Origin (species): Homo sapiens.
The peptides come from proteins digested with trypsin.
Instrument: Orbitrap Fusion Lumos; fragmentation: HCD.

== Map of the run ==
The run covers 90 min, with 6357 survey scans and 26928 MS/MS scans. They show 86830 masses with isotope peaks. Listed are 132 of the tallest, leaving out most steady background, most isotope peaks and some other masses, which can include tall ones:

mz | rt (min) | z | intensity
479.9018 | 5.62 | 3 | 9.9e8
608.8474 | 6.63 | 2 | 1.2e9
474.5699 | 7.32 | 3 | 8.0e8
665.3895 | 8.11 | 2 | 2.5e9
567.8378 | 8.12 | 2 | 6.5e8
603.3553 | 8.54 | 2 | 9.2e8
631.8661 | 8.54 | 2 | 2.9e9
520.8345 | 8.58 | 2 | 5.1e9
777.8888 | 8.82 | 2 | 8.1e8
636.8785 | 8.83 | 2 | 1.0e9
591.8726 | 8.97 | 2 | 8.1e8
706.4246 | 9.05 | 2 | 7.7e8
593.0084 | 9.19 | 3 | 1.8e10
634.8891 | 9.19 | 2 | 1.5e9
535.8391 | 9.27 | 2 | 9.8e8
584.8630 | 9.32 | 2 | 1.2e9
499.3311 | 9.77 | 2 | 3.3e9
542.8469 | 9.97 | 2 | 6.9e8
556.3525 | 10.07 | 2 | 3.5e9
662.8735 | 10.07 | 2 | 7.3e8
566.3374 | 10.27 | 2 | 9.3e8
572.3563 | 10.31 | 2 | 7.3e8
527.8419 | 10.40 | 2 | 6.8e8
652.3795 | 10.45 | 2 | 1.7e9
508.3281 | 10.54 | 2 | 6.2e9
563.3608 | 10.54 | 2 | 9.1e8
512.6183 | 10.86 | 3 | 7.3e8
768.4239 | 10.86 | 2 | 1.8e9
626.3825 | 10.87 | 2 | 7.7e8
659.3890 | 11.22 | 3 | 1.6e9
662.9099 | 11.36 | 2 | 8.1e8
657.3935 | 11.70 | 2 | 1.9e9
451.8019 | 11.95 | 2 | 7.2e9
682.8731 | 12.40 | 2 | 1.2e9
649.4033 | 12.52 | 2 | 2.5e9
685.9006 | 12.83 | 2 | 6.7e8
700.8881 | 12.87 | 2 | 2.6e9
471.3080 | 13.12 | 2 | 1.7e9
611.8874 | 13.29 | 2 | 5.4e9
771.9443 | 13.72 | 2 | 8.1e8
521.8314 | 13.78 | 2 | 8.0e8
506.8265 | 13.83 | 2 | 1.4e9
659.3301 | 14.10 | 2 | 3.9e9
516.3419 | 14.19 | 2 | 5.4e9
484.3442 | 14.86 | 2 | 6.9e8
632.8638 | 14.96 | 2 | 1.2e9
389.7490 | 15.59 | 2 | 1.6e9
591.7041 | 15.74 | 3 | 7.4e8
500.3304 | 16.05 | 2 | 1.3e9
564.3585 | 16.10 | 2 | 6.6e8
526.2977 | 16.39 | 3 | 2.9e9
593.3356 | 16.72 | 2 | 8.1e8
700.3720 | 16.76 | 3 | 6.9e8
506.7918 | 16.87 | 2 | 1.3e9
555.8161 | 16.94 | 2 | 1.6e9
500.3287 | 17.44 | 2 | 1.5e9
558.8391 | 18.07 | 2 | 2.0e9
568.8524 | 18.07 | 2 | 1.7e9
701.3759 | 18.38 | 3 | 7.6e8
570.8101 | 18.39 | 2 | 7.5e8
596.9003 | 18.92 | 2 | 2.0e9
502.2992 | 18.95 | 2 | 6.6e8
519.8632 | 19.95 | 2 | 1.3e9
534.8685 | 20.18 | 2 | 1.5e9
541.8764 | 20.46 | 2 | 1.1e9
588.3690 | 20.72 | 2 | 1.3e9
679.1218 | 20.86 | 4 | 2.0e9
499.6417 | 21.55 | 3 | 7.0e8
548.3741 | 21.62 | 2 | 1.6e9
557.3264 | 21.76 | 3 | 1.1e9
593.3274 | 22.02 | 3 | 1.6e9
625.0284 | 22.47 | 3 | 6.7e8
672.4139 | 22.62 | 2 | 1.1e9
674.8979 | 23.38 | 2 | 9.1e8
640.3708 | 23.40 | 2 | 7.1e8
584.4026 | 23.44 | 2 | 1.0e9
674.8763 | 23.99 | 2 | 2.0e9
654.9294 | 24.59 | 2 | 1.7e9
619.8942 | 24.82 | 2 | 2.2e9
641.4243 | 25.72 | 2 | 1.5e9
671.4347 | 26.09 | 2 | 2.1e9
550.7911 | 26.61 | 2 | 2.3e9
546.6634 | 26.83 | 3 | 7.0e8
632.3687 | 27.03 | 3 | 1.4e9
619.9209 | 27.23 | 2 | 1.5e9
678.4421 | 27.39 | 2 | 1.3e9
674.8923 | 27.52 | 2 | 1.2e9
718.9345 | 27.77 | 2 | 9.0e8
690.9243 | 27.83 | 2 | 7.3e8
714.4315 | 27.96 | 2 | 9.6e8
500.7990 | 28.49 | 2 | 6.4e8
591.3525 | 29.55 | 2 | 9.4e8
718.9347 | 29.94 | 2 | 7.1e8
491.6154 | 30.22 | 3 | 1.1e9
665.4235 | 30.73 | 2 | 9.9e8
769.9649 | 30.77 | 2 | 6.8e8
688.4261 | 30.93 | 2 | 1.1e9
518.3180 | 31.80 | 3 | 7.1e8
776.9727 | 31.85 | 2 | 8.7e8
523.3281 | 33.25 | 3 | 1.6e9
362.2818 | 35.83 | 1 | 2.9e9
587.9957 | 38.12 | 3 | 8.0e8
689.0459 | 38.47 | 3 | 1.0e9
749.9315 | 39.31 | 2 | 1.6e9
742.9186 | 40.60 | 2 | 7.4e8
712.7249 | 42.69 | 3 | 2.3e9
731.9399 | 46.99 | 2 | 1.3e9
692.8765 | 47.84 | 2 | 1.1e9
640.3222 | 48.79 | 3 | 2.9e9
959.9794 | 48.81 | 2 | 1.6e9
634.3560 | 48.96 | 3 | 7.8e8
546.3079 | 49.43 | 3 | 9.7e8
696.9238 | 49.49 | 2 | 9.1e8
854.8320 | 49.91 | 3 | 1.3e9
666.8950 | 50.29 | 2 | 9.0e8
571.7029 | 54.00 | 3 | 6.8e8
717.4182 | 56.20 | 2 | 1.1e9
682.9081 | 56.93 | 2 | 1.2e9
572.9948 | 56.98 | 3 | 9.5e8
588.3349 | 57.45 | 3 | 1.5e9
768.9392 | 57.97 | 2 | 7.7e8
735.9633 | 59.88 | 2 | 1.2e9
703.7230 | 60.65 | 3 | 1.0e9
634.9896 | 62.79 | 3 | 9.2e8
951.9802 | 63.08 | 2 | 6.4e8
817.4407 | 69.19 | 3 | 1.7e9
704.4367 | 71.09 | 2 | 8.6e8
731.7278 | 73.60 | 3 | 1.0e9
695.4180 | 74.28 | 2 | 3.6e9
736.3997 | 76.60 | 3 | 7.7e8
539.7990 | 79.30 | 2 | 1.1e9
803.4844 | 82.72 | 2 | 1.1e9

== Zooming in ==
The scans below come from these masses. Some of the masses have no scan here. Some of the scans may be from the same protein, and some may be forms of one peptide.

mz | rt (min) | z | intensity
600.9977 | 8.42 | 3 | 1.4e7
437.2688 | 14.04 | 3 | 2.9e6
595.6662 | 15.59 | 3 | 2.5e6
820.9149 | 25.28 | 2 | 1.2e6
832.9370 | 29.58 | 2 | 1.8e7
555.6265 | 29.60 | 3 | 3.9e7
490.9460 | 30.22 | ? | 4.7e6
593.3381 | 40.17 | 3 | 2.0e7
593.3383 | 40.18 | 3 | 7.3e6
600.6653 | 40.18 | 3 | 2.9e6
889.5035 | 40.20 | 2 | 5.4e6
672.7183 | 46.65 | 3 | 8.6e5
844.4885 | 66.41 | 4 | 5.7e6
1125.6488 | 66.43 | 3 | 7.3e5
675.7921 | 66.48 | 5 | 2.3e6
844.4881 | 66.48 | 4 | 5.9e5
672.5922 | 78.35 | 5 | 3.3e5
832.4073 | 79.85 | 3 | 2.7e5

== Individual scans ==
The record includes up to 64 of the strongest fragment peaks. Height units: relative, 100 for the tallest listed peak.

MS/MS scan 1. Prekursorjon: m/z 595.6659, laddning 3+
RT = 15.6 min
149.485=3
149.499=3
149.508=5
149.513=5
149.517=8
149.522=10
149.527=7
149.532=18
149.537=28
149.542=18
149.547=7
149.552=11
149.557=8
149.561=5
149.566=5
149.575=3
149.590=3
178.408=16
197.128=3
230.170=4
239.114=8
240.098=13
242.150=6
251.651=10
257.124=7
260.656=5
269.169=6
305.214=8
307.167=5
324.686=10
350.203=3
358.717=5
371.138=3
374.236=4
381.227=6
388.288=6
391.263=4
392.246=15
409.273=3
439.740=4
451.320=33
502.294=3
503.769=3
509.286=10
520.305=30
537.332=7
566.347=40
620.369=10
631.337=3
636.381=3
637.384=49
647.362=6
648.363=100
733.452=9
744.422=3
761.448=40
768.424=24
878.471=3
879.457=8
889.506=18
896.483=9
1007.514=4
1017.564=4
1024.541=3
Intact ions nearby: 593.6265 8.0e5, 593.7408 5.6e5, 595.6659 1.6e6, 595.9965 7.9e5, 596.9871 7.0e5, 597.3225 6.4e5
Peak assignments: {"242.150": "QI internal", "257.124": "QQ internal", "305.214": "intact tag", "392.246": "b_1+", "439.740": "y_5-H2O++", "451.320": "y_1+", "502.294": "b_2-H2O+", "503.769": "y_6-H2O++", "520.305": "b_2+", "566.347": "y_2+", "620.369": "a_3+", "631.337": "b_3-NH3+", "637.384": "y_3+", "648.363": "b_3+", "733.452": "a_4+", "744.422": "b_4-NH3+", "761.448": "b_4+", "768.424": "y_4+", "878.471": "y_5-H2O+", "879.457": "y_5-NH3+", "889.506": "b_5+", "896.483": "y_5+", "1007.514": "y_6-NH3+", "1017.564": "b_6+", "1024.541": "y_6+"}
Ranked matches:
* [TMTpro]-SQQIQQMADK[TMTpro]: 99%

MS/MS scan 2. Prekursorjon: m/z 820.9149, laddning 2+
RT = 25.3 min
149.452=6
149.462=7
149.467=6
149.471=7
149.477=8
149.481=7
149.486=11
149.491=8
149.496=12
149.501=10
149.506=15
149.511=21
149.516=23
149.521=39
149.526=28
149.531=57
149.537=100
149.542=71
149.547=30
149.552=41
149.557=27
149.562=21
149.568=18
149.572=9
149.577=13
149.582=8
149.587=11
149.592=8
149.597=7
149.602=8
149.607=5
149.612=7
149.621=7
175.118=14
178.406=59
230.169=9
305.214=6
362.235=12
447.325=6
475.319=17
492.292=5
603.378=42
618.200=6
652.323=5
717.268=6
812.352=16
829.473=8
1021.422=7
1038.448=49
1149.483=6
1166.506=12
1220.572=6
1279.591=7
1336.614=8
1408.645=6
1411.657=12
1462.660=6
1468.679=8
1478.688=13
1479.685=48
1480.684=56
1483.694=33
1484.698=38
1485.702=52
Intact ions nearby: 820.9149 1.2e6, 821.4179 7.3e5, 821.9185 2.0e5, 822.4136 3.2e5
Peak assignments: {"175.118": "y_1+", "305.214": "intact tag", "362.235": "b_1+", "447.325": "a_2+", "475.319": "b_2+", "492.292": "y_4+", "603.378": "b_3+", "652.323": "y_5+", "812.352": "y_6+", "829.473": "b_5+", "1021.422": "y_8-NH3+", "1038.448": "y_8+", "1149.483": "y_9-NH3+", "1166.506": "y_9+", "1220.572": "b_8+", "1279.591": "y_10+"}
Ranked matches:
* [TMTpro]-GLQPEC[Carbamidomethyl]C[Carbamidomethyl]AVFR: 99%

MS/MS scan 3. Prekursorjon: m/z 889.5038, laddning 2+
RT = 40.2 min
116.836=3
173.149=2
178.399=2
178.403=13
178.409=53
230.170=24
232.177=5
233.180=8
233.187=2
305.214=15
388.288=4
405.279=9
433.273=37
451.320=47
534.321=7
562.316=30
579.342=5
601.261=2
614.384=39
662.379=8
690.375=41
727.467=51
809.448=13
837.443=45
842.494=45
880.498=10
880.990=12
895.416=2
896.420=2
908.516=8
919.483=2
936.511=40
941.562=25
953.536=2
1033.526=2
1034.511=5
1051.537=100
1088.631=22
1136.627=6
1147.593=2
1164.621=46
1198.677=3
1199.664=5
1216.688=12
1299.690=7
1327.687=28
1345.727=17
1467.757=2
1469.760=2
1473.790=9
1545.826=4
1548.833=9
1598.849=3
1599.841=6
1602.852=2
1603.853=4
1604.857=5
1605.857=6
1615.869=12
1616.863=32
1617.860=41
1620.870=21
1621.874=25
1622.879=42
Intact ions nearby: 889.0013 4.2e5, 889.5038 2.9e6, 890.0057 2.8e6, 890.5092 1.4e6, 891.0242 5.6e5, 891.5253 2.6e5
Peak assignments: {"305.214": "intact tag", "405.279": "a_1+", "433.273": "b_1+", "451.320": "y_1+", "534.321": "a_2+", "562.316": "b_2+", "614.384": "y_2+", "662.379": "a_3+", "690.375": "b_3+", "727.467": "y_3+", "809.448": "a_4+", "837.443": "b_4+", "842.494": "y_4+", "880.498": "prec-H2O++", "880.990": "prec-NH3++", "908.516": "a_5+", "919.483": "b_5-NH3+", "936.511": "b_5+", "941.562": "y_5+", "1033.526": "b_6-H2O+", "1034.511": "b_6-NH3+", "1051.537": "b_6+", "1088.631": "y_6+", "1136.627": "a_7+", "1147.593": "b_7-NH3+", "1164.621": "b_7+", "1198.677": "y_7-H2O+", "1199.664": "y_7-NH3+", "1216.688": "y_7+", "1299.690": "a_8+", "1327.687": "b_8+", "1345.727": "y_8+"}
Ranked matches:
* [TMTpro]-QEQFVDLYK[TMTpro]: 99%

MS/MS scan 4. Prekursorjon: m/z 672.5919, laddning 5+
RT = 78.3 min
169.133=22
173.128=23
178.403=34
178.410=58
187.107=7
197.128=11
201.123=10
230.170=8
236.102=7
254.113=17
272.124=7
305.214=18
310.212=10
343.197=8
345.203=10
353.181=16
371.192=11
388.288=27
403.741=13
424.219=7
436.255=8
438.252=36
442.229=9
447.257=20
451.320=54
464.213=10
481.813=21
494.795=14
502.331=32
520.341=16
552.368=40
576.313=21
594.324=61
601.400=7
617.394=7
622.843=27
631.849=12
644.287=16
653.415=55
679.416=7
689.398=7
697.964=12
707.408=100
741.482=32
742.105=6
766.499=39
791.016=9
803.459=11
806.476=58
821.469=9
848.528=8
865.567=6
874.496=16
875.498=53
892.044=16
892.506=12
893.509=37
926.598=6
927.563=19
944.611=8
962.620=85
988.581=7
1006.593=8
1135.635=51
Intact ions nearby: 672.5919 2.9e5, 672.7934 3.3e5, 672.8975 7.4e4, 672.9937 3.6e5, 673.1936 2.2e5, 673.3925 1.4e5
Peak assignments: {"169.133": "PV-CO internal", "173.128": "SL-CO internal", "187.107": "VS internal", "197.128": "PV internal", "201.123": "SL internal", "254.113": "PSS-H2O internal", "272.124": "PSS internal", "305.214": "intact tag", "310.212": "PVL internal", "371.192": "PSSV internal", "436.255": "b_1+", "442.229": "PSSVA internal", "451.320": "y_1+", "481.813": "y_6++", "502.331": "SK[TMTpro]-H2O internal", "520.341": "SK[TMTpro] internal", "552.368": "y_2+", "576.313": "b_3-H2O+", "594.324": "b_3+", "617.394": "SK[TMTpro]P internal", "653.415": "y_3+", "679.416": "a_4+", "689.398": "b_4-H2O+", "697.964": "y_7++", "707.408": "b_4+", "741.482": "y_8++", "742.105": "y_16+++", "766.499": "y_4+", "791.016": "y_9++", "806.476": "b_5+", "848.528": "y_10++", "865.567": "y_5+", "875.498": "b_6-H2O+", "892.044": "y_11++", "893.509": "b_6+", "927.563": "y_12++", "944.611": "y_6-H2O+", "962.620": "y_6+", "988.581": "b_7-H2O+", "1006.593": "b_7+", "1135.635": "b_8+"}
Ranked matches:
* [TMTpro]-MGTLVSLEPSSVASDVSK[TMTpro]PVLTTK[TMTpro]: 99%

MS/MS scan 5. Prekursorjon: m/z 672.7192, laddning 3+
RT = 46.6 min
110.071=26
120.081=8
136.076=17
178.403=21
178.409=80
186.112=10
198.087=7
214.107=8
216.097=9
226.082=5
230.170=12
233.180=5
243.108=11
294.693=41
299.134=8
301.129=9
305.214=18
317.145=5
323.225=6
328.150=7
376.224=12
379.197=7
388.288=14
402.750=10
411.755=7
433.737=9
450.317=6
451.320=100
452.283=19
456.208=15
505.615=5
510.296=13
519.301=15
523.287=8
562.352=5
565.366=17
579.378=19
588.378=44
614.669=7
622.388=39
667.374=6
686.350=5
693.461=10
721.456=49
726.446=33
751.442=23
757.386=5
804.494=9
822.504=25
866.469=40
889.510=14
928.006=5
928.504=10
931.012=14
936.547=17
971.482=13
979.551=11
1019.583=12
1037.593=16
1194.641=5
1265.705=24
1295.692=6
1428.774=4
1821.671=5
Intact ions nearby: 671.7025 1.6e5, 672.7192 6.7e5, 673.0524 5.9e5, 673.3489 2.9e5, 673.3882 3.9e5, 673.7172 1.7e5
Peak assignments: {"110.071": "imm. H", "120.081": "imm. F", "136.076": "imm. Y", "198.087": "TN-H2O internal", "216.097": "TN internal", "294.693": "y_2++", "299.134": "TNT-H2O internal", "301.129": "YH internal", "305.214": "intact tag", "317.145": "TNT internal", "376.224": "y_3++", "433.737": "y_4++", "451.320": "y_1+", "452.283": "b_1+", "565.366": "b_2+", "588.378": "y_2+", "622.388": "b_3+", "693.461": "a_4+", "721.456": "b_4+", "751.442": "y_3+", "804.494": "b_5-H2O+", "822.504": "b_5+", "866.469": "y_4+", "936.547": "b_6+", "979.551": "y_5+", "1019.583": "b_7-H2O+", "1037.593": "b_7+", "1194.641": "y_7+", "1265.705": "b_9+", "1295.692": "y_8+", "1428.774": "b_10+"}
Ranked matches:
* [TMTpro]-FLGVTNTIDYHK[TMTpro]: 99%

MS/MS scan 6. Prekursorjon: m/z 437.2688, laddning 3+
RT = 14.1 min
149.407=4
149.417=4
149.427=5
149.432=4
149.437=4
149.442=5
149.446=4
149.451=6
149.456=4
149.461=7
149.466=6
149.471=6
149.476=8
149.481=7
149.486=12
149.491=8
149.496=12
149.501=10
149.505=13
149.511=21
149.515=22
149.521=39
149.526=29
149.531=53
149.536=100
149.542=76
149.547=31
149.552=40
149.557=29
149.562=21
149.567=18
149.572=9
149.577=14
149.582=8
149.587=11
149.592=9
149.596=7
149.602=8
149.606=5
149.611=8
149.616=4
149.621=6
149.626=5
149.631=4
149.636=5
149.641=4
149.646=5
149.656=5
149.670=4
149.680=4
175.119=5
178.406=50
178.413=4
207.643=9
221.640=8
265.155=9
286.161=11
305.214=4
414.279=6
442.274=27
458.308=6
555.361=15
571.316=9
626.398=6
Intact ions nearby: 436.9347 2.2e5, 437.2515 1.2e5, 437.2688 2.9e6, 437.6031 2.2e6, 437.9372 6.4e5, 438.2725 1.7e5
Peak assignments: {"175.119": "y_1+", "221.640": "b_1++", "286.161": "b_2++", "305.214": "intact tag", "414.279": "a_1+", "442.274": "b_1+", "458.308": "y_4+", "555.361": "y_5+", "571.316": "b_2+", "626.398": "y_6+"}
Ranked matches:
* [TMTpro]-HEIAPGIIR: 90%

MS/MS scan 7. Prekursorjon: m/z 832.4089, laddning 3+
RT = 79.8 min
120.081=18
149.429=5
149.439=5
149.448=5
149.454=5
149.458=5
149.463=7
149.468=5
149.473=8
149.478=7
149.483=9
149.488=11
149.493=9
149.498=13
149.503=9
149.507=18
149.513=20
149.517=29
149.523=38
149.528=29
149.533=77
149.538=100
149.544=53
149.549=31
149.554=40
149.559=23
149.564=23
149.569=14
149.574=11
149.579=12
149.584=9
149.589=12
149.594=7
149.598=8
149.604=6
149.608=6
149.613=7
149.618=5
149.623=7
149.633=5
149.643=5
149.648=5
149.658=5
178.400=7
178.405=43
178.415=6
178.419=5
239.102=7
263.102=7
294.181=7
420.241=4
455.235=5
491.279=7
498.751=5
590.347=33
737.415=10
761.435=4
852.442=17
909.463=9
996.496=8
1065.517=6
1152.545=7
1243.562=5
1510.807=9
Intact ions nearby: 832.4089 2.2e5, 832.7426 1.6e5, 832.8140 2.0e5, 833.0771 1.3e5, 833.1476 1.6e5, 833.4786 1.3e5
Peak assignments: {"120.081": "imm. F", "239.102": "y_2+", "420.241": "b_1+", "491.279": "b_2+", "590.347": "b_3+", "737.415": "b_4+", "852.442": "b_5+", "909.463": "b_6+", "996.496": "b_7+", "1065.517": "b_8-H2O+", "1243.562": "b_9+"}
Ranked matches:
* [TMTpro]-DAVFDGSSC[Carbamidomethyl]ISPTIVQQFGY: 90%

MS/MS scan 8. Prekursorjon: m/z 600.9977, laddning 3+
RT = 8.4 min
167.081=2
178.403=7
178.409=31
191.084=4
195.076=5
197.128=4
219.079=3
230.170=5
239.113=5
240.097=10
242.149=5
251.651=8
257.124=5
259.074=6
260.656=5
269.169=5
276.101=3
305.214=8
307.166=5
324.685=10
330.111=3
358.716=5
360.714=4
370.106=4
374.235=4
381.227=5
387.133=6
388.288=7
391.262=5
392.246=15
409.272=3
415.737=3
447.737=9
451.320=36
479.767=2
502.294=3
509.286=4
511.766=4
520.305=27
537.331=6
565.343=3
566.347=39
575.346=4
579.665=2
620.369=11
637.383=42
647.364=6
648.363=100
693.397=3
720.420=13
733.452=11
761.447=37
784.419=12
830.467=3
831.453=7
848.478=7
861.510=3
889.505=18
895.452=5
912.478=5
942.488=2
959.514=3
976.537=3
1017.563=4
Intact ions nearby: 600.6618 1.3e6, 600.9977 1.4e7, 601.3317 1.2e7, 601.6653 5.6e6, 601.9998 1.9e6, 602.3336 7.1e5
Against scan 1, the neutral mass is about 16.00 Da heavier. Shared peaks include that scan's b_2+, b_3+, b_4+, b_5+, b_6+, y_1+, y_2+ and y_3+. Shifted by that mass: that scan's y_4+ to 784.419, y_5+ to 912.478.
Peak assignments: {"191.084": "M[Oxidation]A-CO internal", "219.079": "M[Oxidation]A internal", "242.149": "QI internal", "257.124": "QQ internal", "276.101": "QM[Oxidation] internal", "305.214": "intact tag", "392.246": "b_1+", "447.737": "y_5-H2O++", "451.320": "y_1+", "502.294": "b_2-H2O+", "511.766": "y_6-H2O++", "520.305": "b_2+", "566.347": "y_2+", "579.665": "prec-CH4SO+++", "620.369": "a_3+", "637.383": "y_3+", "648.363": "b_3+", "720.420": "y_4-CH4SO+", "733.452": "a_4+", "761.447": "b_4+", "784.419": "y_4+", "848.478": "y_5-CH4SO+", "861.510": "a_5+", "889.505": "b_5+", "895.452": "y_5-NH3+", "912.478": "y_5+", "976.537": "y_6-CH4SO+", "1017.563": "b_6+"}
Ranked matches:
* [TMTpro]-SQQIQQM[Oxidation]ADK[TMTpro]: 99%

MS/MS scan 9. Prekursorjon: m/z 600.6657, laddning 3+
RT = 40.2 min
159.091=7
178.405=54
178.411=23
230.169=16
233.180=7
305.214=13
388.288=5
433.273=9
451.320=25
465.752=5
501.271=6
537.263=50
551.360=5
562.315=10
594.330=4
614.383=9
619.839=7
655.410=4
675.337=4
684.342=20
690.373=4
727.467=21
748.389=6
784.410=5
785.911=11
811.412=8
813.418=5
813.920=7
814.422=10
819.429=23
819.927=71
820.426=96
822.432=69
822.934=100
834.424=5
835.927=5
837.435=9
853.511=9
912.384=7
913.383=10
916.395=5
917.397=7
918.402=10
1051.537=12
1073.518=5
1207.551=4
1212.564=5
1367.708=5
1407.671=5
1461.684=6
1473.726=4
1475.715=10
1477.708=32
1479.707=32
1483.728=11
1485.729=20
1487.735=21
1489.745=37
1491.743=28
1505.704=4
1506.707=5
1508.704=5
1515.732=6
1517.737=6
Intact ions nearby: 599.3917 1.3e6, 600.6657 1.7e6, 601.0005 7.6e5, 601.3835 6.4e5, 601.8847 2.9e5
Relative to scan 3, this peptide measures about 21.98 Da heavier. Shared peaks include scan 3's b_1+, b_2+, b_3+, b_4+, y_1+, y_2+ and y_3+. Shifted by that mass: scan 3's b_6+ to 1073.518, y_8+ to 1367.708.
Peak assignments: {"305.214": "intact tag", "433.273": "b_1+", "451.320": "y_1+", "562.315": "b_2+", "614.383": "y_2+", "619.839": "y_7++", "690.373": "b_3+", "727.467": "y_3+", "819.429": "b_4-H2O+", "837.435": "b_4+", "1073.518": "b_6+", "1367.708": "y_8+"}
Ranked matches:
* [TMTpro]-QEQFVDLYK[TMTpro] plus a sodium ion in place of a proton (+21.982 Da), site not determined: 90%

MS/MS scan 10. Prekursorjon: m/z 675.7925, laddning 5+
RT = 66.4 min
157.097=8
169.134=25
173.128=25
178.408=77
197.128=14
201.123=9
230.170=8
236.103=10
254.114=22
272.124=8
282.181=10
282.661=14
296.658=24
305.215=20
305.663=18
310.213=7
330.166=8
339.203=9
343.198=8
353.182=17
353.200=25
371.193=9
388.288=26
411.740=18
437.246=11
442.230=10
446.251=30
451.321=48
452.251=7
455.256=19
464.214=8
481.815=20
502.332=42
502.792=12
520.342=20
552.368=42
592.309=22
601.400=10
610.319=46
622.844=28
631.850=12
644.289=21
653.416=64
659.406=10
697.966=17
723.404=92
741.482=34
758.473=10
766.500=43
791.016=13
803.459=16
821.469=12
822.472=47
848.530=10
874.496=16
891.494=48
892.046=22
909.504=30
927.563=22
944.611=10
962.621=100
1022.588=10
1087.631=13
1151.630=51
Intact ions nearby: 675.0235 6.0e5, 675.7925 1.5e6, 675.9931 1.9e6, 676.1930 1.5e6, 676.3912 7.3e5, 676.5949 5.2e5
Compared with scan 4, the neutral mass is about 16.00 Da heavier. Recurring here: that scan's y_6+, y_6++, y_7++, y_8++, y_9++, y_10++, y_11++ and y_12++. Shifted by that mass: that scan's b_1+ to 452.251, b_3+ to 610.319, b_4+ to 723.404, b_5+ to 822.472, b_6+ to 909.504.
Peak assignments: {"169.134": "PV-CO internal", "173.128": "SL-CO internal", "197.128": "PV internal", "201.123": "SL internal", "254.114": "PSS-H2O internal", "272.124": "PSS internal", "305.215": "intact tag", "310.213": "PVL internal", "330.166": "SLE internal", "371.193": "PSSV internal", "442.230": "PSSVA internal", "451.321": "y_1+", "452.251": "b_1+", "481.815": "y_6++", "502.332": "SK[TMTpro]-H2O internal", "520.342": "SK[TMTpro] internal", "552.368": "y_2+", "592.309": "b_3-H2O+", "610.319": "b_3+", "653.416": "y_3+", "659.406": "b_4-CH4SO+", "697.966": "y_7++", "723.404": "b_4+", "741.482": "y_8++", "758.473": "b_5-CH4SO+", "766.500": "y_4+", "791.016": "y_9++", "822.472": "b_5+", "848.530": "y_10++", "891.494": "b_6-H2O+", "892.046": "y_11++", "909.504": "b_6+", "927.563": "y_12++", "944.611": "y_6-H2O+", "962.621": "y_6+", "1022.588": "b_7+", "1087.631": "b_8-CH4SO+", "1151.630": "b_8+"}
Ranked matches:
* [TMTpro]-M[Oxidation]GTLVSLEPSSVASDVSK[TMTpro]PVLTTK[TMTpro]: 99%

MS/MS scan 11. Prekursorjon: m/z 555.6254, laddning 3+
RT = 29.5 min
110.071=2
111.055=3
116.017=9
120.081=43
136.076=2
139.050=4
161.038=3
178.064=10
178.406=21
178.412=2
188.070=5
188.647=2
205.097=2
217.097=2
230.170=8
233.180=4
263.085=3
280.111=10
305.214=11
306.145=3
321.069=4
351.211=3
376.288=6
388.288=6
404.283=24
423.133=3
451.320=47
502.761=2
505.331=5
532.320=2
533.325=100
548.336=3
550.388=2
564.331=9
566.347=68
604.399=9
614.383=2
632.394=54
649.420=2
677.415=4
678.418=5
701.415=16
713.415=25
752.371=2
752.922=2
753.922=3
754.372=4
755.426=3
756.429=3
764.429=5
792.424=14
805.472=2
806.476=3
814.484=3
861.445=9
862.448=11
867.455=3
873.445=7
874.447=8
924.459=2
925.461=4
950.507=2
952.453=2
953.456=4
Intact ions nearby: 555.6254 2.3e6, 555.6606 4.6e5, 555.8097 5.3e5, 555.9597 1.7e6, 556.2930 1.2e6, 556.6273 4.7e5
Peak assignments: {"120.081": "imm. F", "305.214": "intact tag", "321.069": "C[Carbamidomethyl]C[Carbamidomethyl] internal", "376.288": "a_1+", "404.283": "b_1+", "423.133": "C[Carbamidomethyl]FD internal", "451.320": "y_1+", "505.331": "a_2+", "533.325": "b_2+", "548.336": "y_2-H2O+", "566.347": "y_2+", "604.399": "a_3+", "614.383": "b_3-H2O+", "632.394": "b_3+", "713.415": "y_3+", "764.429": "a_4+", "792.424": "b_4+", "873.445": "y_4+", "874.447": "y_4+ isotope", "924.459": "a_5+", "952.453": "b_5+"}
Ranked matches:
* [TMTpro]-VEVC[Carbamidomethyl]C[Carbamidomethyl]FDK[TMTpro]: 99%

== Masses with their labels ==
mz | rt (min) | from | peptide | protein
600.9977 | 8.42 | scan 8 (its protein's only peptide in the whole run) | [TMTpro]-SQQIQQM[Oxidation]ADK[TMTpro] | CIT (rests on one peptide)
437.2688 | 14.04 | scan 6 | [TMTpro]-HEIAPGIIR | CHST10
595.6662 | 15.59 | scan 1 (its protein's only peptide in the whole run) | [TMTpro]-SQQIQQMADK[TMTpro] | CIT (rests on one peptide)
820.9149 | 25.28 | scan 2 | [TMTpro]-GLQPEC[Carbamidomethyl]C[Carbamidomethyl]AVFR | RAF1
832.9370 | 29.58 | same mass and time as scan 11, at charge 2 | [TMTpro]-VEVC[Carbamidomethyl]C[Carbamidomethyl]FDK[TMTpro] | ATP13A1
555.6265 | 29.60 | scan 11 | [TMTpro]-VEVC[Carbamidomethyl]C[Carbamidomethyl]FDK[TMTpro] | ATP13A1
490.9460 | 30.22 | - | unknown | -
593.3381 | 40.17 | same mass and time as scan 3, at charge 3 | [TMTpro]-QEQFVDLYK[TMTpro] | ATP13A1
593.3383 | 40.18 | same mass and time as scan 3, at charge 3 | [TMTpro]-QEQFVDLYK[TMTpro] | ATP13A1
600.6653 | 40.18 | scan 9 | [TMTpro]-QEQFVDLYK[TMTpro], carrying a sodium ion in place of a proton (+21.982 Da) at an undetermined site | ATP13A1
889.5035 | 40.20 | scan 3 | [TMTpro]-QEQFVDLYK[TMTpro] | ATP13A1
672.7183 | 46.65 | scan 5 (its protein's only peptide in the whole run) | [TMTpro]-FLGVTNTIDYHK[TMTpro] | NDST1 (rests on one peptide)
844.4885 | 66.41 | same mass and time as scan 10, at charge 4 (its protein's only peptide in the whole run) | [TMTpro]-M[Oxidation]GTLVSLEPSSVASDVSK[TMTpro]PVLTTK[TMTpro] | PSMG3 (rests on one peptide)
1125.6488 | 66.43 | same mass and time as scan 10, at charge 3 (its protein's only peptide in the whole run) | [TMTpro]-M[Oxidation]GTLVSLEPSSVASDVSK[TMTpro]PVLTTK[TMTpro] | PSMG3 (rests on one peptide)
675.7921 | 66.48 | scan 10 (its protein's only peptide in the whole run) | [TMTpro]-M[Oxidation]GTLVSLEPSSVASDVSK[TMTpro]PVLTTK[TMTpro] | PSMG3 (rests on one peptide)
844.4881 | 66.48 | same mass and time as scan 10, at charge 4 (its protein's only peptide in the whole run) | [TMTpro]-M[Oxidation]GTLVSLEPSSVASDVSK[TMTpro]PVLTTK[TMTpro] | PSMG3 (rests on one peptide)
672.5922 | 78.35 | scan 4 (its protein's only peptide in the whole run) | [TMTpro]-MGTLVSLEPSSVASDVSK[TMTpro]PVLTTK[TMTpro] | PSMG3 (rests on one peptide)
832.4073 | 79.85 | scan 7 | [TMTpro]-DAVFDGSSC[Carbamidomethyl]ISPTIVQQFGY | RAF1

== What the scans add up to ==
- Scans 2 and 7: 2 peptides of RAF proto-oncogene serine/threonine-protein kinase (RAF1, P04049). These scans cover residues 19-38 and 90-100 of its 648 residues.
- Scans 3, 9 and 11: 2 peptides of Endoplasmic reticulum transmembrane helix translocase (ATP13A1, Q9HD20). These scans cover residues 527-534 and 1084-1092 of its 1204 residues.